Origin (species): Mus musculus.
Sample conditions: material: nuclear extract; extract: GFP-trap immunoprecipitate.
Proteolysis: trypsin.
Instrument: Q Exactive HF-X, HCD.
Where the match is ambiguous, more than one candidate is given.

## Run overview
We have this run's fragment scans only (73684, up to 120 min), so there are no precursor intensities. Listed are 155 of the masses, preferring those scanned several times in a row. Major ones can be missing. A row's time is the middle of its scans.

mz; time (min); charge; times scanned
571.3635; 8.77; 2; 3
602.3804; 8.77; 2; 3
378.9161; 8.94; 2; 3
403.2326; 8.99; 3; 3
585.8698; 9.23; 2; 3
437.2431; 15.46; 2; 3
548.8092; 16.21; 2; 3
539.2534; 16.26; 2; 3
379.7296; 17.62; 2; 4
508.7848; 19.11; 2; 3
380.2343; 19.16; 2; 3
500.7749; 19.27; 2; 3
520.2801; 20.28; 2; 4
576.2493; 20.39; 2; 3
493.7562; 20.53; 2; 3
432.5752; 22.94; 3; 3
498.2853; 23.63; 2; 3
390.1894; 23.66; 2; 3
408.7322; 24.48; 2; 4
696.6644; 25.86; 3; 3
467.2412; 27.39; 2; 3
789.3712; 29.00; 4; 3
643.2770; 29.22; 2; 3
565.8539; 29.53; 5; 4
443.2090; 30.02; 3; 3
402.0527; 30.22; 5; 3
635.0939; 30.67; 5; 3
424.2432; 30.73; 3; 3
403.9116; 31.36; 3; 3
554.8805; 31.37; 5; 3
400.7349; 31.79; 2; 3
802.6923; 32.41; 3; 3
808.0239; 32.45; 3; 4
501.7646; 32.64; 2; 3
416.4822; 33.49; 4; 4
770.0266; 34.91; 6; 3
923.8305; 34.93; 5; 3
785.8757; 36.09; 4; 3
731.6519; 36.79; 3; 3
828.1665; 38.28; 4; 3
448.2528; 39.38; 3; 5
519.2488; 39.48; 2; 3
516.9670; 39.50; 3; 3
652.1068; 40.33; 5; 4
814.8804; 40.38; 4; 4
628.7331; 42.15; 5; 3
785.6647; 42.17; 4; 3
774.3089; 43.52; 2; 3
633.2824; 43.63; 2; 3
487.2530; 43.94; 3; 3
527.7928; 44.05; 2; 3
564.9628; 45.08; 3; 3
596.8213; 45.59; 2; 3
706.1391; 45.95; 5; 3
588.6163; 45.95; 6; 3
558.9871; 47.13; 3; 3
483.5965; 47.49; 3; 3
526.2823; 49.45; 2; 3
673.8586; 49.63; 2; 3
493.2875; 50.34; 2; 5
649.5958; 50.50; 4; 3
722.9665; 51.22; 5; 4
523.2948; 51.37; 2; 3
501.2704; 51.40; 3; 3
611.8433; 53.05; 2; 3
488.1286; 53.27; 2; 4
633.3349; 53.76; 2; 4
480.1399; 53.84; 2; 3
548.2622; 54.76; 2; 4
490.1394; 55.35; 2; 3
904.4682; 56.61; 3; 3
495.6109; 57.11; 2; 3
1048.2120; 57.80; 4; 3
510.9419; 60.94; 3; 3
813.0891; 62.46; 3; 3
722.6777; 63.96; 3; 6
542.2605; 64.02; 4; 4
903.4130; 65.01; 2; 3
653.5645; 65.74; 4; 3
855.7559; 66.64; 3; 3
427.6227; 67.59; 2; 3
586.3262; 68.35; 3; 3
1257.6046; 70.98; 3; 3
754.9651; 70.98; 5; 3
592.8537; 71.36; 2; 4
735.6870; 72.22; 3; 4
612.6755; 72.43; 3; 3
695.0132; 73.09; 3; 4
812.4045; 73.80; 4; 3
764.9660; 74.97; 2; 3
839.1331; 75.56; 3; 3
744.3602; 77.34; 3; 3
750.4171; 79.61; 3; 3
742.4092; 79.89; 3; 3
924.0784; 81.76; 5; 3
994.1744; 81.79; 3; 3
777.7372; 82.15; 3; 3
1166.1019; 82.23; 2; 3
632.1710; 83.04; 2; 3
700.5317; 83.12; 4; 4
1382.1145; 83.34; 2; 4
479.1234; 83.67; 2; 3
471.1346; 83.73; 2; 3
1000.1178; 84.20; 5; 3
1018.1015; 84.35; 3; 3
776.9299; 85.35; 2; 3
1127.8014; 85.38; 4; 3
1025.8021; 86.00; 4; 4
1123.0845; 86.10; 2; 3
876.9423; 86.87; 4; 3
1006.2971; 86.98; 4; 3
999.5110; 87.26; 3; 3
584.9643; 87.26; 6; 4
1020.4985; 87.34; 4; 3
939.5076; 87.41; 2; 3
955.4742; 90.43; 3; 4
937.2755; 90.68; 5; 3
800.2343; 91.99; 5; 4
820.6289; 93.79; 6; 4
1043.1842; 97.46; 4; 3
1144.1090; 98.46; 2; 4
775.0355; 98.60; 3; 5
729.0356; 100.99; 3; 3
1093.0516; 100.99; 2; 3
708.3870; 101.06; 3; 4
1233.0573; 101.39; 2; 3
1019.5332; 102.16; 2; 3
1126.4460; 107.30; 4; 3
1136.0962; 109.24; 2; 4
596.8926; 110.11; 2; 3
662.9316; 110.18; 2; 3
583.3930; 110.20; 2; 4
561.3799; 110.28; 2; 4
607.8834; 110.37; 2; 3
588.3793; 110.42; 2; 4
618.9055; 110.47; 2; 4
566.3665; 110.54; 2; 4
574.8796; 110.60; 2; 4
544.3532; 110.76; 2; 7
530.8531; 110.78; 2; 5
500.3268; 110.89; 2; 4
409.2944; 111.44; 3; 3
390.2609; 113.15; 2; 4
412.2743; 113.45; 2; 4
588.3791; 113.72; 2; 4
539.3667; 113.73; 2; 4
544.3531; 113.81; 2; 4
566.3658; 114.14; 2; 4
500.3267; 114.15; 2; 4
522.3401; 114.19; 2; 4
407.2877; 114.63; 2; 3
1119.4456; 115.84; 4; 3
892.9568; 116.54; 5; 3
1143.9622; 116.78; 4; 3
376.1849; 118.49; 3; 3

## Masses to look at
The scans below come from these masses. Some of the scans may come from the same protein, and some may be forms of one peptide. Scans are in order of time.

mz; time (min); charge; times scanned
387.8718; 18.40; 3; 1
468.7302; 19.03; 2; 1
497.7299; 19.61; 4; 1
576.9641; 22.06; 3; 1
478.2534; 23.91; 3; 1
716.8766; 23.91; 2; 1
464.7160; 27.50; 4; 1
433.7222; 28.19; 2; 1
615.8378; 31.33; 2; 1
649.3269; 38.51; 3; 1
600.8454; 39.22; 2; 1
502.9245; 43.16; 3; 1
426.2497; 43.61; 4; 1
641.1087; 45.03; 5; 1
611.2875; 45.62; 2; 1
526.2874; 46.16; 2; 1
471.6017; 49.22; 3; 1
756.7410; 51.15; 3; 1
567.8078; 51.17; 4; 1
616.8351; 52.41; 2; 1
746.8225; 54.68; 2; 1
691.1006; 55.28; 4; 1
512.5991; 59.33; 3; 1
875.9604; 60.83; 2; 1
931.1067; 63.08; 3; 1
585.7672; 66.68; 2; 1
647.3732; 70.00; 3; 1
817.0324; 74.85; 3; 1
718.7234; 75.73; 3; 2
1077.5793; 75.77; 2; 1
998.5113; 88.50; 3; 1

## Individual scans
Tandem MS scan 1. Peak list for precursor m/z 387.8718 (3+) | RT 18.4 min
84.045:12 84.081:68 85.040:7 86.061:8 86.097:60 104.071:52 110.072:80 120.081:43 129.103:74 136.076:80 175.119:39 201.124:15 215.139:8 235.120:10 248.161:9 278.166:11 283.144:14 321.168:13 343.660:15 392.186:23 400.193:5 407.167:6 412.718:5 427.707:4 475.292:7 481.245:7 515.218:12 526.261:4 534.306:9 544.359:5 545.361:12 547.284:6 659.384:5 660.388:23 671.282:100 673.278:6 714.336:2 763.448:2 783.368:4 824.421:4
Top hit: TVHGPDAHVTK [highly likely]
Source protein: Zinc finger protein GLI2 (Gli2, Q0VGT2) (or a close relative)
Fragment annotation: 248.161 = y2+; 278.166 = y5++; 824.421 = y8+; 412.718 = y8++; 481.245 = y9++; 321.168 = y9+++; 201.124 = b2+; 129.103 = y1-H2O+; 84.081 = Imm-K-NH3; 110.072 = Imm-H

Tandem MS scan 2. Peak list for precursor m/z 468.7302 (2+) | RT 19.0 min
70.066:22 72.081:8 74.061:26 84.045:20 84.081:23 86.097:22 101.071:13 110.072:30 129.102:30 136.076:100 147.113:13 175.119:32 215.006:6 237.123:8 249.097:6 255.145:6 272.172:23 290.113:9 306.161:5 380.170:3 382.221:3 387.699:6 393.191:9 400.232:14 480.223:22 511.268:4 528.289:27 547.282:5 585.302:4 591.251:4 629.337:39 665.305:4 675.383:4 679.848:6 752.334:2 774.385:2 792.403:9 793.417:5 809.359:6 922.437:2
Top hit: GSYTQQPR [almost certain]
Source protein: Zinc finger protein GLI2 (Gli2, Q0VGT2)
Fragment annotation: 175.119 = y1+; 272.172 = y2+; 400.232 = y3+; 528.289 = y4+; 629.337 = y5+; 792.403 = y6+; 255.145 = y2-NH3+; 382.221 = y3-H2O+; 511.268 = y4-NH3+; 774.385 = y6-H2O+; 387.699 = y6-H2O++; 290.113 = b3-H2O+; 70.066 = Imm-P; 74.061 = Imm-T; 84.045 = Imm-Q-NH3; 101.071 = Imm-Q; 136.076 = Imm-Y
Probably mixed in: TNQHLGSGQSSMR/3 at m/z 468.22, with 306.161 = y2+; 393.191 = y3+; 480.223 = y4+; 665.305 = y6+; 752.334 = y7+; 809.359 = y8+; 922.437 = y9+

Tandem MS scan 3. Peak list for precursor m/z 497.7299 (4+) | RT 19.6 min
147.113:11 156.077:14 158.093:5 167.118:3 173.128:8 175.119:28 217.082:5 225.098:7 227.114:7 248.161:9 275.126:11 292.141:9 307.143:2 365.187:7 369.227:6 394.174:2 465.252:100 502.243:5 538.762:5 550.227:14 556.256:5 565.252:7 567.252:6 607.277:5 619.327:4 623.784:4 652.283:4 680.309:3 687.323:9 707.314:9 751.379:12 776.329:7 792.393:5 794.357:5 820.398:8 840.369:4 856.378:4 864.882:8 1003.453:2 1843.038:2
Top hit: KMDEDRPQETAGQHSMK [highly likely]
Source protein: Pre-mRNA cleavage complex 2 protein Pcf11 (Pcf11, G3X9Z4)
Fragment annotation: 147.113 = y1+; 365.187 = y3+; 502.243 = y4+; 687.323 = y6+; 864.882 = y15++; 565.252 = b9++; 307.143 = y5-NH3++; 856.378 = y15-NH3++

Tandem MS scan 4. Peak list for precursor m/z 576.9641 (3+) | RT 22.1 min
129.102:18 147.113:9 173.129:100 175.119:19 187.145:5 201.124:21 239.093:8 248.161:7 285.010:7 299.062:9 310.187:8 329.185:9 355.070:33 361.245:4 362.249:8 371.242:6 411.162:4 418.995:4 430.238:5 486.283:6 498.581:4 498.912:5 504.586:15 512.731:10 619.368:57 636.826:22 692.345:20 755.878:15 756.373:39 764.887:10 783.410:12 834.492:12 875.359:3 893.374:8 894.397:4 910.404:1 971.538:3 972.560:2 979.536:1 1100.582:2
Top hit: SLQQGDEHSKPPHLR [almost certain]
Source protein: Pre-mRNA cleavage complex 2 protein Pcf11 (Pcf11, G3X9Z4)
Fragment annotation: 175.119 = y1+; 619.368 = y5+; 310.187 = y5++; 834.492 = y7+; 971.538 = y8+; 486.283 = y8++; 1100.582 = y9+; 636.826 = y11++; 764.887 = y13++; 201.124 = b2+; 329.185 = b3+; 692.345 = y12-NH3++; 755.878 = y13-H2O++; 756.373 = y13-NH3++; 173.129 = a2+

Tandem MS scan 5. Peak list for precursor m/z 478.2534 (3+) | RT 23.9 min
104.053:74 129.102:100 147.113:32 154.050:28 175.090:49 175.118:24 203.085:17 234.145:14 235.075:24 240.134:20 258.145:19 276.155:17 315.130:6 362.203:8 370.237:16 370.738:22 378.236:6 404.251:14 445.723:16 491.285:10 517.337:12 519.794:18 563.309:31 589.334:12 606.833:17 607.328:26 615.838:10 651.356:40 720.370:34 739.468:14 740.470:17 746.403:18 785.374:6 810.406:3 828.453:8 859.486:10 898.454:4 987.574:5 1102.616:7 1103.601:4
Top hit: MAQDKINDIKEK [almost certain]
Source protein: DNA repair protein RAD50 (Rad50, P70388)
Fragment annotation: 147.113 = y1+; 276.155 = y2+; 404.251 = y3+; 517.337 = y4+; 746.403 = y6+; 859.486 = y7+; 987.574 = y8+; 1102.616 = y9+; 615.838 = y10++; 651.356 = y11++; 203.085 = b2+; 129.102 = y1-H2O+; 258.145 = y2-H2O+; 606.833 = y10-H2O++; 607.328 = y10-NH3++; 175.090 = a2+; 315.130 = internal AQD; 104.053 = Imm-M

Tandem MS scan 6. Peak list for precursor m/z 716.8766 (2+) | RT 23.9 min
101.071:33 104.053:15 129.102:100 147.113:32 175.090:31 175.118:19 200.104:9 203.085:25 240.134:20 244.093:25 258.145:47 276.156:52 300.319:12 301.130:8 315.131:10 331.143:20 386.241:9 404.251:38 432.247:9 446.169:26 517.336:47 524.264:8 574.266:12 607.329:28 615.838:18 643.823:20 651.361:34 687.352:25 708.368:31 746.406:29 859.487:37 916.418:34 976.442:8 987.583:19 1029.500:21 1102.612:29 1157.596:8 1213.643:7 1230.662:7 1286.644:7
Same neutral mass as scan 5, in a different charge state and at about the same time. The peaks in common include scan 5's y3+, y4+, y6+, y7+, y8+, y9+, y10++ and y11++.
Top hit: MAQDKINDIKEK [almost certain]
Source protein: DNA repair protein RAD50 (Rad50, P70388)
Fragment annotation: 147.113 = y1+; 276.156 = y2+; 404.251 = y3+; 517.336 = y4+; 746.406 = y6+; 859.487 = y7+; 987.583 = y8+; 1102.612 = y9+; 1230.662 = y10+; 615.838 = y10++; 651.361 = y11++; 203.085 = b2+; 331.143 = b3+; 446.169 = b4+; 574.266 = b5+; 687.352 = b6+; 916.418 = b8+; 1029.500 = b9+; 1157.596 = b10+; 1286.644 = b11+; 643.823 = b11++; 129.102 = y1-H2O+; 258.145 = y2-H2O+; 386.241 = y3-H2O+; 1213.643 = y10-NH3+; 607.329 = y10-NH3++; 175.090 = a2+; 708.368 = parent-NH3++; 200.104 = internal AQ; 244.093 = internal QD; 315.131 = internal AQD; 101.071 = Imm-Q; 104.053 = Imm-M

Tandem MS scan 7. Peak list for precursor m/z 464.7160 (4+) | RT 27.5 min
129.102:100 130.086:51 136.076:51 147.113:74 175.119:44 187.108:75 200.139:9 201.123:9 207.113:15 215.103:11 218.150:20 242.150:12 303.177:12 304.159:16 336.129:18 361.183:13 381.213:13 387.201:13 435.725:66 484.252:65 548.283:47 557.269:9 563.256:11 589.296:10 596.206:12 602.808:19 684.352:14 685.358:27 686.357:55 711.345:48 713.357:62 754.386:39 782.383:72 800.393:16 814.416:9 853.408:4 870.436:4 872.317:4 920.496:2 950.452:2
Top hit: QSHMEEFPPPSREER [highly likely]
Source protein: Pre-mRNA cleavage complex 2 protein Pcf11 (Pcf11, G3X9Z4)
Fragment annotation: 175.119 = y1+; 304.159 = y2+; 589.296 = y4+; 387.201 = y6++; 870.436 = y7+; 435.725 = y7++; 484.252 = y8++; 853.408 = y7-NH3+; 950.452 = y8-NH3+; 336.129 = b3-NH3+; 596.206 = b5-NH3+; 872.317 = b7-NH3+

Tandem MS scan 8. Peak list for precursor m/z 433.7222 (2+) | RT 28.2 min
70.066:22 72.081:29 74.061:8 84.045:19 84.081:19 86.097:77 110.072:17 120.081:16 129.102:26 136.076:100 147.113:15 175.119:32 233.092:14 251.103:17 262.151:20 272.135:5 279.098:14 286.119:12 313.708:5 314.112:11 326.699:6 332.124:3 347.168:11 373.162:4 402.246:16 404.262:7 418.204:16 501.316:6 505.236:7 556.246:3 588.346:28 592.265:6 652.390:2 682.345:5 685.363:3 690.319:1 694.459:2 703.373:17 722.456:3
Top hit: YDSVINR [almost certain]
Source protein: Pre-mRNA cleavage complex 2 protein Pcf11 (Pcf11, G3X9Z4)
Fragment annotation: 175.119 = y1+; 402.246 = y3+; 501.316 = y4+; 588.346 = y5+; 703.373 = y6+; 279.098 = b2+; 272.135 = y2-NH3+; 685.363 = y6-H2O+; 251.103 = a2+; 72.081 = Imm-V; 86.097 = Imm-L/I; 136.076 = Imm-Y

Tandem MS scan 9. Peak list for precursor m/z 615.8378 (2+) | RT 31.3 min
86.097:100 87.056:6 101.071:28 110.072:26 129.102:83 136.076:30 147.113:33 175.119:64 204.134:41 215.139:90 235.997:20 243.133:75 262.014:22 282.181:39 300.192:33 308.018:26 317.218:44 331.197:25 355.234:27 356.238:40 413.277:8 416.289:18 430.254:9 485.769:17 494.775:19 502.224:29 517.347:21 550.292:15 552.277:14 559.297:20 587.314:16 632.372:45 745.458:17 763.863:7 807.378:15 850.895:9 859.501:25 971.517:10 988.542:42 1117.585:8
Top hit: LEENIDTIKR [almost certain]
Source protein: DNA repair protein RAD50 (Rad50, P70388)
Fragment annotation: 175.119 = y1+; 517.347 = y4+; 632.372 = y5+; 745.458 = y6+; 859.501 = y7+; 430.254 = y7++; 988.542 = y8+; 494.775 = y8++; 1117.585 = y9+; 559.297 = y9++; 243.133 = b2+; 971.517 = y8-NH3+; 485.769 = y8-H2O++; 550.292 = y9-H2O++; 215.139 = a2+; 86.097 = Imm-L/I; 87.056 = Imm-N

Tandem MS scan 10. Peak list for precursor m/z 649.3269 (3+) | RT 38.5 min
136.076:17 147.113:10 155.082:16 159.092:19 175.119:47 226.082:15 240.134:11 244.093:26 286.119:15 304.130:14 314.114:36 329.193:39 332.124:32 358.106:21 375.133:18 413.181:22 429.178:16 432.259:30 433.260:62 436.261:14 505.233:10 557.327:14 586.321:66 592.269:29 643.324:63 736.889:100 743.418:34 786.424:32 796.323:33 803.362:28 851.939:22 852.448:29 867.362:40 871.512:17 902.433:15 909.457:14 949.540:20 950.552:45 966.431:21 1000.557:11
Top hit: QDMVTEELEKQGTKPGR [almost certain]
Source protein: Pre-mRNA cleavage complex 2 protein Pcf11 (Pcf11, G3X9Z4)
Fragment annotation: 175.119 = y1+; 329.193 = y3+; 743.418 = y7+; 871.512 = y8+; 436.261 = y8++; 1000.557 = y9+; 557.327 = y10++; 736.889 = y13++; 786.424 = y14++; 851.939 = y15++; 909.457 = y16++; 244.093 = b2+; 375.133 = b3+; 226.082 = b2-H2O+; 358.106 = b3-NH3+; 643.324 = parent-H2O+++; 155.082 = internal PG; 852.448 = y15++ iso1

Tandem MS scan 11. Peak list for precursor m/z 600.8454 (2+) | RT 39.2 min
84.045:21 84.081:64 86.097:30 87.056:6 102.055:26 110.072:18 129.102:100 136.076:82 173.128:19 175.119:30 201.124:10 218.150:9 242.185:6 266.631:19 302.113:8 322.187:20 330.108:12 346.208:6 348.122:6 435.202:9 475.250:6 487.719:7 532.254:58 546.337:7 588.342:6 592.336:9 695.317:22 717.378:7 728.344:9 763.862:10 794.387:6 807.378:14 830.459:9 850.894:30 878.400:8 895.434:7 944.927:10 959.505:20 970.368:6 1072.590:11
Top hit: KLELELEQAK [almost certain]
Source protein: Pre-mRNA cleavage complex 2 protein Pcf11 (Pcf11, G3X9Z4)
Fragment annotation: 218.150 = y2+; 346.208 = y3+; 475.250 = y4+; 588.342 = y5+; 717.378 = y6+; 830.459 = y7+; 959.505 = y8+; 1072.590 = y9+; 242.185 = b2+; 129.102 = y1-H2O+; 201.124 = y2-NH3+; 592.336 = parent-NH3++; 84.045 = Imm-E-H2O; 84.081 = Imm-K-NH3; 86.097 = Imm-L/I; 102.055 = Imm-E

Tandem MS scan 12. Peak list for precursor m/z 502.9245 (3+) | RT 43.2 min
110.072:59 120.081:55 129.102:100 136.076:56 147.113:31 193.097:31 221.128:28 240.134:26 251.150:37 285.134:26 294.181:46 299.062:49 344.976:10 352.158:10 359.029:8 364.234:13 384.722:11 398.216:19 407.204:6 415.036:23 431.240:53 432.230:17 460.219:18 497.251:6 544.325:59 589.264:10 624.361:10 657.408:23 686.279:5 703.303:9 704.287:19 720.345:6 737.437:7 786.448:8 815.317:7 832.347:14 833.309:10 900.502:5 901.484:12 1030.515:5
Top hit: QKGYEDEILHFK [almost certain]
Source protein: DNA repair protein RAD50 (Rad50, P70388)
Fragment annotation: 147.113 = y1+; 294.181 = y2+; 431.240 = y3+; 544.325 = y4+; 657.408 = y5+; 786.448 = y6+; 901.484 = y7+; 1030.515 = y8+; 129.102 = y1-H2O+; 384.722 = y6-H2O++; 240.134 = b2-NH3+; 120.081 = b2-H2O++; 460.219 = b4-NH3+; 589.264 = b5-NH3+; 703.303 = b6-H2O+; 704.287 = b6-NH3+; 352.158 = b6-H2O++; 832.347 = b7-H2O+; 497.251 = parent-NH3+++; 251.150 = internal LH; 285.134 = internal HF; 364.234 = internal ILH; 398.216 = internal LHF; 110.072 = Imm-H; 136.076 = Imm-Y

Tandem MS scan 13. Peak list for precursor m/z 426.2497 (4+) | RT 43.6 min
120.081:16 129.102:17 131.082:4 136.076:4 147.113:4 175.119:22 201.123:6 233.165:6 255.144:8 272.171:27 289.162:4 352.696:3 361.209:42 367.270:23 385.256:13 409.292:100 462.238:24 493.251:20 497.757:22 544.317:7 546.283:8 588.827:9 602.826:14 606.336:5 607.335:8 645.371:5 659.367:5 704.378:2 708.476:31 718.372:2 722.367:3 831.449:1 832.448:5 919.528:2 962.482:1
Top hit: ASDPVRRPDPLILPR [almost certain]
Source protein: Zinc finger protein GLI2 (Gli2, Q0VGT2)
Fragment annotation: 175.119 = y1+; 272.171 = y2+; 385.256 = y3+; 708.476 = y6+; 544.317 = y14+++; 497.757 = b9++; 546.283 = b10++; 602.826 = b11++; 659.367 = b12++; 255.144 = y2-NH3+; 131.082 = a2+

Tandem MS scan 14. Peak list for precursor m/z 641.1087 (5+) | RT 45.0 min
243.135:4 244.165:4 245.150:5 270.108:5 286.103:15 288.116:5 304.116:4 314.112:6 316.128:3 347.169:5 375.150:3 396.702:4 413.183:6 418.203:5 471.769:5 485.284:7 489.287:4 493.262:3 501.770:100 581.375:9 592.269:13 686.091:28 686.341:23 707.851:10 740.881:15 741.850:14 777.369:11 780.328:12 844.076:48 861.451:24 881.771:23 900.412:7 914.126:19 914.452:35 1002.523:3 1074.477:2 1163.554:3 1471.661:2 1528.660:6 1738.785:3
Top hit: SSEASPLGGLRPHNASSADSYDPISTDASRR [highly likely]
Source protein: Zinc finger protein GLI2 (Gli2, Q0VGT2)
Fragment annotation: 489.287 = y4+; 245.150 = y4++; 396.702 = y7++; 1002.523 = y9+; 501.770 = y9++; 741.850 = y13++; 777.369 = y14++; 844.076 = y24+++; 881.771 = y25+++; 914.126 = y26+++; 304.116 = b3+; 375.150 = b4+; 493.262 = y9-NH3++; 286.103 = b3-H2O+; 914.452 = y26+++ iso1

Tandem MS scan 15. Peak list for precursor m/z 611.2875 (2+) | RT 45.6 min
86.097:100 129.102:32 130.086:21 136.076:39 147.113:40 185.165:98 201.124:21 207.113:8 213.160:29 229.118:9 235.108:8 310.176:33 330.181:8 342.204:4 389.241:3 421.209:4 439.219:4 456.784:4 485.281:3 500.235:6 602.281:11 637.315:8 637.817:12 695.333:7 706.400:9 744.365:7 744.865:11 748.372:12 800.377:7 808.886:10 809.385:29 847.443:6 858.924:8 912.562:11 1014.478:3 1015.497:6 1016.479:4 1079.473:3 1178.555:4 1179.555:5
Top hit: QDMVTEELEK [highly likely]
Source protein: Pre-mRNA cleavage complex 2 protein Pcf11 (Pcf11, G3X9Z4)
Fragment annotation: 147.113 = y1+; 389.241 = y3+; 748.372 = y6+; 847.443 = y7+; 129.102 = y1-H2O+; 130.086 = y1-NH3+; 602.281 = parent-H2O++; 86.097 = Imm-L/I

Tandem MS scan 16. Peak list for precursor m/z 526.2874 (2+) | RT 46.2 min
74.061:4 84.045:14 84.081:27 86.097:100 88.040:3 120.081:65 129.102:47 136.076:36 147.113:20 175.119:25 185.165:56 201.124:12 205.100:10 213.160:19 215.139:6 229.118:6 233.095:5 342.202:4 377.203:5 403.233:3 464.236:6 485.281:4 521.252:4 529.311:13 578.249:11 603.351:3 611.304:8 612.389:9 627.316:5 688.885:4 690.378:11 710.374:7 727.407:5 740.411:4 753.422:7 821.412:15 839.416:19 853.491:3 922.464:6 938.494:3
Top hit: LVEVFSTEK [almost certain]
Source protein: Calpain-6 (Capn6, O35646)
Fragment annotation: 147.113 = y1+; 377.203 = y3+; 464.236 = y4+; 611.304 = y5+; 710.374 = y6+; 839.416 = y7+; 213.160 = b2+; 342.202 = b3+; 129.102 = y1-H2O+; 821.412 = y7-H2O+; 185.165 = a2+; 201.124 = internal VE-CO; 229.118 = internal VE; 74.061 = Imm-T; 84.045 = Imm-E-H2O; 84.081 = Imm-K-NH3; 86.097 = Imm-L/I; 120.081 = Imm-F

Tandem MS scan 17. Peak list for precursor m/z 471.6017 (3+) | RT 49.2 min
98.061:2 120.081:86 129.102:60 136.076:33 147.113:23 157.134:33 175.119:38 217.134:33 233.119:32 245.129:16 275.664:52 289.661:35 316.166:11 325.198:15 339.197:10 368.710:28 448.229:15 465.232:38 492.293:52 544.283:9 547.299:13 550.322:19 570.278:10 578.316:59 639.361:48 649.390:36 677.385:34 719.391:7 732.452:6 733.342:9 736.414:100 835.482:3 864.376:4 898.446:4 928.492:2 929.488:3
Top hit: NRHGLVPFAFVR [almost certain]
Source protein: Serine/arginine-rich splicing factor 9 (Srsf9, Q9D0B0)
Fragment annotation: 175.119 = y1+; 492.293 = y4+; 639.361 = y5+; 736.414 = y6+; 368.710 = y6++; 835.482 = y7+; 465.232 = b4+; 233.119 = b4++; 578.316 = b5+; 289.661 = b5++; 677.385 = b6+; 339.197 = b6++; 719.391 = y6-NH3+; 550.322 = a5+; 649.390 = a6+; 217.134 = internal PF-CO; 245.129 = internal PF; 316.166 = internal PFA; 120.081 = Imm-F

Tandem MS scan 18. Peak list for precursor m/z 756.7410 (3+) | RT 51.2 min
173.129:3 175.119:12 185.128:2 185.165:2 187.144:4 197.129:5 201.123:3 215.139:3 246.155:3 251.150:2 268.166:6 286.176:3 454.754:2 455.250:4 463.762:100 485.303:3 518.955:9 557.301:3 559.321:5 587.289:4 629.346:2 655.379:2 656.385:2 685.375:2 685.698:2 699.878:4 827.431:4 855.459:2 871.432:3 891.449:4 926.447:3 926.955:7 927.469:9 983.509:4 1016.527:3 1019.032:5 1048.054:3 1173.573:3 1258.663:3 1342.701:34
Top hit: LTALAEDRPLFDGPGRPSVTR [highly likely]
Source protein: Pre-mRNA cleavage complex 2 protein Pcf11 (Pcf11, G3X9Z4)
Fragment annotation: 175.119 = y1+; 559.321 = y5+; 463.762 = y9++; 699.878 = y13++; 215.139 = b2+; 286.176 = b3+; 1342.701 = b12+; 855.459 = b16++; 454.754 = y9-H2O++; 455.250 = y9-NH3++; 891.449 = y16-NH3++; 983.509 = y18-NH3++; 1019.032 = y19-NH3++; 197.129 = b2-H2O+; 268.166 = b3-H2O+; 187.144 = a2+; 173.129 = internal VT-CO; 185.128 = internal AL; 201.123 = internal VT

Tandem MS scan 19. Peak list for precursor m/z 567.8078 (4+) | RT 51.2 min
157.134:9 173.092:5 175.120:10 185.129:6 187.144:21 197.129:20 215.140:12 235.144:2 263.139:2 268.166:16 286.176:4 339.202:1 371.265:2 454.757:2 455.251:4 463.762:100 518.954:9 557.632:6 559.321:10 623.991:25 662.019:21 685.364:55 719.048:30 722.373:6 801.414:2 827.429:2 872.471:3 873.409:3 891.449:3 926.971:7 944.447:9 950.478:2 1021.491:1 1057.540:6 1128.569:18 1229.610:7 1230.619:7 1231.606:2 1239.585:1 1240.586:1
Same neutral mass as scan 18, in a different charge state and at about the same time. Recurring here: that scan's b2+, b3+, y1+, y5+ and y9++.
Top hit: LTALAEDRPLFDGPGRPSVTR [highly likely]
Source protein: Pre-mRNA cleavage complex 2 protein Pcf11 (Pcf11, G3X9Z4)
Fragment annotation: 175.120 = y1+; 559.321 = y5+; 463.762 = y9++; 518.954 = y14+++; 623.991 = y17+++; 685.364 = y19+++; 719.048 = y20+++; 215.140 = b2+; 286.176 = b3+; 454.757 = y9-H2O++; 455.251 = y9-NH3++; 891.449 = y16-NH3++; 926.971 = y17-NH3++; 197.129 = b2-H2O+; 268.166 = b3-H2O+; 187.144 = a2+; 157.134 = internal AL-CO; 173.092 = internal TA; 185.129 = internal AL

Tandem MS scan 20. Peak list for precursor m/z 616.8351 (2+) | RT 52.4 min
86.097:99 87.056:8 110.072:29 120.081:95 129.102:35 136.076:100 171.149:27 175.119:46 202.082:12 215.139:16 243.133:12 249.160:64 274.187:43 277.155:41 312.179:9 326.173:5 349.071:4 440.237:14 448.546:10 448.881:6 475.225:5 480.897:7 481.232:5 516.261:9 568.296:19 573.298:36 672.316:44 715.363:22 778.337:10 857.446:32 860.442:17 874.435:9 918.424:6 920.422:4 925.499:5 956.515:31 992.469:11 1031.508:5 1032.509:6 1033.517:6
Top hit: IYVGNLPSDVR [almost certain]
Source protein: Serine/arginine-rich splicing factor 9 (Srsf9, Q9D0B0)
Fragment annotation: 175.119 = y1+; 274.187 = y2+; 573.298 = y5+; 857.446 = y8+; 956.515 = y9+; 277.155 = b2+; 249.160 = a2+; 86.097 = Imm-L/I; 87.056 = Imm-N; 136.076 = Imm-Y

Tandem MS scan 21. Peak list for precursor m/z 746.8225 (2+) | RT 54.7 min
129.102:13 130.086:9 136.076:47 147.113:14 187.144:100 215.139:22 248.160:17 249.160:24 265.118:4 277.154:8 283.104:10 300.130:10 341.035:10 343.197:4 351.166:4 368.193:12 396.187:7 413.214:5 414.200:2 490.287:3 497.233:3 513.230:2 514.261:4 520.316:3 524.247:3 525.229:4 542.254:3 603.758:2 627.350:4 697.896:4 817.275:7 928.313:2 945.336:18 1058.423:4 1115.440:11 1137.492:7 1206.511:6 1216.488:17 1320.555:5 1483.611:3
Top hit: LYTGIQCYS[Dehydrated]CGM[Oxidation]R [less likely]
Source protein: Pre-mRNA cleavage complex 2 protein Pcf11 (Pcf11, G3X9Z4), if the peptide is right
Fragment annotation: 817.275 = y7+; 945.336 = y8+; 1058.423 = y9+; 1115.440 = y10+; 1216.488 = y11+; 277.154 = b2+; 928.313 = y8-NH3+; 249.160 = a2+; 136.076 = Imm-Y

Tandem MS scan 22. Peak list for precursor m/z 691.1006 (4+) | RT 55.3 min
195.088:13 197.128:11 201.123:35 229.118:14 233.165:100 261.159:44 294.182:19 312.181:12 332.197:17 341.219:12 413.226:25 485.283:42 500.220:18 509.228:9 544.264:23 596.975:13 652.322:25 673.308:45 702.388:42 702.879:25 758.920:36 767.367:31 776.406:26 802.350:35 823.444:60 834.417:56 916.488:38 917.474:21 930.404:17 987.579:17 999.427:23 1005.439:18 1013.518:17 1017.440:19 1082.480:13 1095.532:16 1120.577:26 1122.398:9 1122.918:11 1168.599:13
Top hit: RQQMEEQSVELSTEVQSLNREIK [highly likely]
Source protein: DNA repair protein RAD50 (Rad50, P70388)
Fragment annotation: 702.388 = y12++; 758.920 = y13++; 823.444 = y14++; 916.488 = y16++; 413.226 = b3+; 544.264 = b4+; 673.308 = b5+; 802.350 = b6+; 930.404 = b7+; 1017.440 = b8+; 509.228 = b8++; 485.283 = y8-H2O++; 999.427 = b8-H2O+; 500.220 = b8-H2O++; 201.123 = internal LS; 229.118 = internal VE

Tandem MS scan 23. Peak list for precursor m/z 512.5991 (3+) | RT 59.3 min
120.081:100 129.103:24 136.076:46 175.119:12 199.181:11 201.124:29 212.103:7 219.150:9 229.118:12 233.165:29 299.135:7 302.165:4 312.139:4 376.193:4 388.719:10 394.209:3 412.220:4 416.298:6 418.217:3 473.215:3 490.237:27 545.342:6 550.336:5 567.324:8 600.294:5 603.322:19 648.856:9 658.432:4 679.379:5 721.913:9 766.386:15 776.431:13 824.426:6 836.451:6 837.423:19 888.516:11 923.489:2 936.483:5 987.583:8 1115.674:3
Top hit: TSPNSLVAYINNSR [almost certain]
Source protein: Zinc finger protein GLI2 (Gli2, Q0VGT2)
Fragment annotation: 175.119 = y1+; 376.193 = y3+; 490.237 = y4+; 603.322 = y5+; 302.165 = y5++; 766.386 = y6+; 837.423 = y7+; 936.483 = y8+; 600.294 = b6+; 473.215 = y4-NH3+; 299.135 = internal SPN; 412.220 = internal PNSL; 136.076 = Imm-Y
Probably mixed in: FLIDNPTEKVTEIELRK/4 at m/z 512.04, with 416.298 = y3+; 545.342 = y4+; 888.516 = y7+; 987.583 = y8+; 1115.674 = y9+

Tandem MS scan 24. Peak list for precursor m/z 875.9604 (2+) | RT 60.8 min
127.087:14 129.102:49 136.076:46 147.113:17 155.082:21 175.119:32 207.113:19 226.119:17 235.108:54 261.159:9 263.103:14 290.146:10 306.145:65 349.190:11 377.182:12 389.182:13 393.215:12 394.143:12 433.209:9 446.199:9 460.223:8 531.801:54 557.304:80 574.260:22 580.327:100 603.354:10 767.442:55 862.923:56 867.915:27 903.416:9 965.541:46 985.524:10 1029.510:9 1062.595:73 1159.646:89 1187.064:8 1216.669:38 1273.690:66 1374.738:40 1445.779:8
Top hit: YAAATGGPPPTPLPGLDR [almost certain]
Source protein: Zinc finger protein GLI2 (Gli2, Q0VGT2)
Fragment annotation: 175.119 = y1+; 290.146 = y2+; 557.304 = y5+; 767.442 = y7+; 965.541 = y9+; 1062.595 = y10+; 531.801 = y10++; 1159.646 = y11+; 580.327 = y11++; 1216.669 = y12+; 1273.690 = y13+; 1374.738 = y14+; 1445.779 = y15+; 235.108 = b2+; 306.145 = b3+; 377.182 = b4+; 460.223 = b5-H2O+; 574.260 = b7-H2O+; 207.113 = a2+; 349.190 = a4+; 127.087 = internal GP-CO; 155.082 = internal GP; 393.215 = internal PPPT; 603.354 = internal PPPTPL; 136.076 = Imm-Y

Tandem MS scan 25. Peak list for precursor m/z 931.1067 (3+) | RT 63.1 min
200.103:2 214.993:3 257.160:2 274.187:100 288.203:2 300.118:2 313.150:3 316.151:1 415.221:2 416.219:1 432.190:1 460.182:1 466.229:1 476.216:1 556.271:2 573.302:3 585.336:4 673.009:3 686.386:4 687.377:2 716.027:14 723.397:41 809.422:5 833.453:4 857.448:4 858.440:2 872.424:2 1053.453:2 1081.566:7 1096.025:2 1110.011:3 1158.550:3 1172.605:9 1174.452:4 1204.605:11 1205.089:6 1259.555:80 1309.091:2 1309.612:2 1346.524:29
Against scan 20, the neutral mass is about 1558.64 Da heavier. The peaks in common include scan 20's y2+, y5+ and y8+.
Top hit: [Acetyl]-SSGWADERGGEGDGRIYVGNLPSDVR [highly likely]
Source protein: Serine/arginine-rich splicing factor 9 (Srsf9, Q9D0B0)
Fragment annotation: 274.187 = y2+; 573.302 = y5+; 686.386 = y6+; 857.448 = y8+; 723.397 = y13++; 809.422 = y15++; 460.182 = b4+; 1346.524 = b13+; 1110.011 = b21++; 1259.555 = b24++; 1309.091 = b25++; 257.160 = y2-NH3+; 556.271 = y5-NH3+; 432.190 = a4+; 300.118 = internal PSD

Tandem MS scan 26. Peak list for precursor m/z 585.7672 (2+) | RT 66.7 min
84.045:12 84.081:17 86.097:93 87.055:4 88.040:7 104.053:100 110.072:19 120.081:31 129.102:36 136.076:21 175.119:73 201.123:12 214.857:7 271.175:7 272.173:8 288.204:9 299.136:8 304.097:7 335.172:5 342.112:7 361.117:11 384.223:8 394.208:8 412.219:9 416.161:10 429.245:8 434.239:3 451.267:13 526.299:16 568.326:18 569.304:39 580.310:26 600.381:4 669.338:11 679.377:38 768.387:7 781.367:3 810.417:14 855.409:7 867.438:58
Top hit: DGMGMVEYLR [almost certain]
Source protein: Serine/arginine-rich splicing factor 9 (Srsf9, Q9D0B0)
Fragment annotation: 175.119 = y1+; 288.204 = y2+; 451.267 = y3+; 580.310 = y4+; 679.377 = y5+; 810.417 = y6+; 867.438 = y7+; 304.097 = b3+; 361.117 = b4+; 271.175 = y2-NH3+; 434.239 = y3-NH3+; 88.040 = a1+; 84.045 = Imm-E-H2O; 86.097 = Imm-L/I; 104.053 = Imm-M; 136.076 = Imm-Y

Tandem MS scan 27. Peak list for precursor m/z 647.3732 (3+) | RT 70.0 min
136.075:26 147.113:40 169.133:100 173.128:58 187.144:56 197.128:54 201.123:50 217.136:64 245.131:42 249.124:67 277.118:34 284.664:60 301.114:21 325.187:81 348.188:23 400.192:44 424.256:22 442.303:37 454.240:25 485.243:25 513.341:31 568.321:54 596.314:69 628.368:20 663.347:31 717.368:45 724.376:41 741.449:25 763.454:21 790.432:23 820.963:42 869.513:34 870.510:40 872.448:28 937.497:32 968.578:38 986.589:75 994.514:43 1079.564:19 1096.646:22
Top hit: LSVDANLQIPKELTLASK [highly likely]
Source protein: Pre-mRNA cleavage complex 2 protein Pcf11 (Pcf11, G3X9Z4)
Fragment annotation: 147.113 = y1+; 986.589 = y9+; 763.454 = y14++; 820.963 = y15++; 201.123 = b2+; 968.578 = y9-H2O+; 937.497 = b9-NH3+; 173.128 = a2+; 301.114 = internal DAN

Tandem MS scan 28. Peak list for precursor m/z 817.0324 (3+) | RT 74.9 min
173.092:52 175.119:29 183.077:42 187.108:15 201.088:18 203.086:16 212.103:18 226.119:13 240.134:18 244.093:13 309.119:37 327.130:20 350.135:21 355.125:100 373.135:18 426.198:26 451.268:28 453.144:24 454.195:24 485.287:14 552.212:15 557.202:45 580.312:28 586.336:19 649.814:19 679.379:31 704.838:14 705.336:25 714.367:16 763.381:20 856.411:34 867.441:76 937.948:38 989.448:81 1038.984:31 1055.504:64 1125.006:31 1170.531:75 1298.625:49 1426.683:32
Against scan 26, the neutral mass is about 1278.56 Da heavier. Recurring here: scan 26's y1+, y3+, y4+, y5+ and y7+.
Top hit: EAGDVCYADVQKDGMGMVEYLR [almost certain]
Source protein: Serine/arginine-rich splicing factor 9 (Srsf9, Q9D0B0)
Fragment annotation: 175.119 = y1+; 451.268 = y3+; 580.312 = y4+; 679.379 = y5+; 867.441 = y7+; 1055.504 = y9+; 1170.531 = y10+; 1298.625 = y11+; 649.814 = y11++; 1426.683 = y12+; 763.381 = y13++; 856.411 = y15++; 937.948 = y16++; 989.448 = y17++; 1038.984 = y18++; 1125.006 = y20++; 201.088 = b2+; 373.135 = b4+; 704.838 = y12-H2O++; 705.336 = y12-NH3++; 183.077 = b2-H2O+; 355.125 = b4-H2O+; 454.195 = b5-H2O+; 557.202 = b6-H2O+; 173.092 = a2+; 203.086 = internal VC; 244.093 = internal AGD; 350.135 = internal YAD; 453.144 = internal CYAD

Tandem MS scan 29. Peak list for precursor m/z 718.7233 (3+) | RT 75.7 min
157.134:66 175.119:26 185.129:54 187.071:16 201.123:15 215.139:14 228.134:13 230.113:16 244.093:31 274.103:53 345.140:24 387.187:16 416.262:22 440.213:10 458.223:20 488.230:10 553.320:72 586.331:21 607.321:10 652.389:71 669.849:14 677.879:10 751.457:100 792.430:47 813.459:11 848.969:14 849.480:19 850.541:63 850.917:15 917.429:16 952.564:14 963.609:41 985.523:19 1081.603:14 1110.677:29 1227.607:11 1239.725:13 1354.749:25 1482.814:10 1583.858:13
Top hit: LASGEITQDEFLVVVHQIR [almost certain]
Source protein: Pre-mRNA cleavage complex 2 protein Pcf11 (Pcf11, G3X9Z4)
Fragment annotation: 175.119 = y1+; 416.262 = y3+; 553.320 = y4+; 652.389 = y5+; 751.457 = y6+; 963.609 = y8+; 1110.677 = y9+; 1239.725 = y10+; 1354.749 = y11+; 677.879 = y11++; 1482.814 = y12+; 1583.858 = y13+; 792.430 = y13++; 848.969 = y14++; 985.523 = y17++; 185.129 = b2+; 458.223 = b5+; 440.213 = b5-H2O+; 157.134 = a2+; 187.071 = internal GE; 215.139 = internal IT; 230.113 = internal TQ; 244.093 = internal QD; 274.103 = internal SGE; 345.140 = internal TQD; 387.187 = internal SGEI

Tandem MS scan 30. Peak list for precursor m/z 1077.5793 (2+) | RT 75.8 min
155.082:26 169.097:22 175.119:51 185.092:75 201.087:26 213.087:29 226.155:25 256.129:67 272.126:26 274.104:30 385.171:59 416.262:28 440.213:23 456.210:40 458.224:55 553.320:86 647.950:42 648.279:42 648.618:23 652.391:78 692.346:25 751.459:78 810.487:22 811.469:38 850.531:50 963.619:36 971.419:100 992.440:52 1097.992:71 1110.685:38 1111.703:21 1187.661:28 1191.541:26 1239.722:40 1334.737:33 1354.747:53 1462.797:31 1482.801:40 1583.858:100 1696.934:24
The same neutral mass as scan 29, at another charge and at about the same time. The peaks in common include scan 29's y5+, y6+, y8+, y9+, y10+, y11+, y12+ and y13+.
Top hit: LASGEITQDEFLVVVHQIR [almost certain]
Source protein: Pre-mRNA cleavage complex 2 protein Pcf11 (Pcf11, G3X9Z4)
Fragment annotation: 175.119 = y1+; 416.262 = y3+; 553.320 = y4+; 652.391 = y5+; 751.459 = y6+; 850.531 = y7+; 963.619 = y8+; 1110.685 = y9+; 1239.722 = y10+; 1354.747 = y11+; 1482.801 = y12+; 1583.858 = y13+; 1696.934 = y14+; 458.224 = b5+; 1191.541 = b11+; 440.213 = b5-H2O+; 274.104 = internal SGE

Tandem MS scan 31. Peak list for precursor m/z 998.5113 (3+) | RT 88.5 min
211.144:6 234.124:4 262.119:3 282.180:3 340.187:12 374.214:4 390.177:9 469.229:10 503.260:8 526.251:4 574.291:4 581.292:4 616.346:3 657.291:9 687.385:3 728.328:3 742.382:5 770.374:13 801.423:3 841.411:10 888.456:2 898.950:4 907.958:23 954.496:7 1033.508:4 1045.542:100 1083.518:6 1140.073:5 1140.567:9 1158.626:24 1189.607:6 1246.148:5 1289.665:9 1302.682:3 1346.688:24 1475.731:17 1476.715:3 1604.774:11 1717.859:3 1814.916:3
Top hit: NFQLLVITHDEDFVELLGRSEYVEK [highly likely]
Source protein: DNA repair protein RAD50 (Rad50, P70388)
Fragment annotation: 1083.518 = y18++; 1140.073 = y19++; 1189.607 = y20++; 1246.148 = y21++; 1302.682 = y22++; 262.119 = b2+; 390.177 = b3+; 503.260 = b4+; 616.346 = b5+; 234.124 = a2+; 1140.567 = y19++ iso1

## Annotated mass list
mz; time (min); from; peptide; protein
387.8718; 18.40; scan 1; TVHGPDAHVTK; Gli2 (or a close relative)
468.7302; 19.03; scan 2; GSYTQQPR; Gli2
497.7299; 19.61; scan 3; KMDEDRPQETAGQHSMK; Pcf11
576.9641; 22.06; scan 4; SLQQGDEHSKPPHLR; Pcf11
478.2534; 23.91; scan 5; MAQDKINDIKEK; Rad50
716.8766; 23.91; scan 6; MAQDKINDIKEK; Rad50
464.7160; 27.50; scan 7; QSHMEEFPPPSREER; Pcf11
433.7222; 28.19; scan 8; YDSVINR; Pcf11
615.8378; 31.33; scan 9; LEENIDTIKR; Rad50
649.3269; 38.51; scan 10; QDMVTEELEKQGTKPGR; Pcf11
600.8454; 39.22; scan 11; KLELELEQAK; Pcf11
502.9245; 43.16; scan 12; QKGYEDEILHFK; Rad50
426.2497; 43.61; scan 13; ASDPVRRPDPLILPR; Gli2
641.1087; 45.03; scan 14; SSEASPLGGLRPHNASSADSYDPISTDASRR; Gli2
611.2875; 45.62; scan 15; QDMVTEELEK; Pcf11
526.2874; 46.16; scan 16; LVEVFSTEK; Capn6
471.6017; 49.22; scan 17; NRHGLVPFAFVR; Srsf9
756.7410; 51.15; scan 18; LTALAEDRPLFDGPGRPSVTR; Pcf11
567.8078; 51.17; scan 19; LTALAEDRPLFDGPGRPSVTR; Pcf11
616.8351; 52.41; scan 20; IYVGNLPSDVR; Srsf9
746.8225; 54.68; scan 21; LYTGIQCYS[Dehydrated]CGM[Oxidation]R (only a guess); Pcf11, if the peptide is right
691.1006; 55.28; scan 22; RQQMEEQSVELSTEVQSLNREIK; Rad50
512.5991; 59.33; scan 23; TSPNSLVAYINNSR; Gli2
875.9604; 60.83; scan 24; YAAATGGPPPTPLPGLDR; Gli2
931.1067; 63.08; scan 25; [Acetyl]-SSGWADERGGEGDGRIYVGNLPSDVR; Srsf9
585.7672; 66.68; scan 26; DGMGMVEYLR; Srsf9
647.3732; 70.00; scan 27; LSVDANLQIPKELTLASK; Pcf11
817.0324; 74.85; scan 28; EAGDVCYADVQKDGMGMVEYLR; Srsf9
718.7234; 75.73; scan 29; LASGEITQDEFLVVVHQIR; Pcf11
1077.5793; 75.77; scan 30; LASGEITQDEFLVVVHQIR; Pcf11
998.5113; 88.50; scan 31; NFQLLVITHDEDFVELLGRSEYVEK; Rad50

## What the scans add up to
- Scans 1, 2, 13, 14, 23 and 24: 6 peptides of Zinc finger protein GLI2 (Gli2, Q0VGT2). These scans cover residues 247-260, 567-577, 816-846, 875-892, 955-969 and 1202-1209 of its 1544 residues. 1 of the peptides could also come from a close relative.
- Scans 3, 4, 7, 8, 10, 11, 15, 18, 19, 27, 29 and 30: 10 peptides of Pre-mRNA cleavage complex 2 protein Pcf11 (Pcf11, G3X9Z4). These scans cover residues 222-231, 458-474, 529-543, 561-577, 607-621, 644-661, 672-690, 742-762 and 1328-1334 of its 1553 residues. Scan 21 may belong here too.
- Scans 5, 6, 9, 12, 22 and 31: 5 peptides of DNA repair protein RAD50 (Rad50, P70388). These scans cover residues 884-906, 939-950, 1060-1069, 1078-1089 and 1261-1285 of its 1312 residues.
- Scans 17, 20, 25, 26 and 28: 5 peptides of Serine/arginine-rich splicing factor 9 (Srsf9, Q9D0B0). These scans cover residues 2-27, 48-59 and 134-155 of its 222 residues.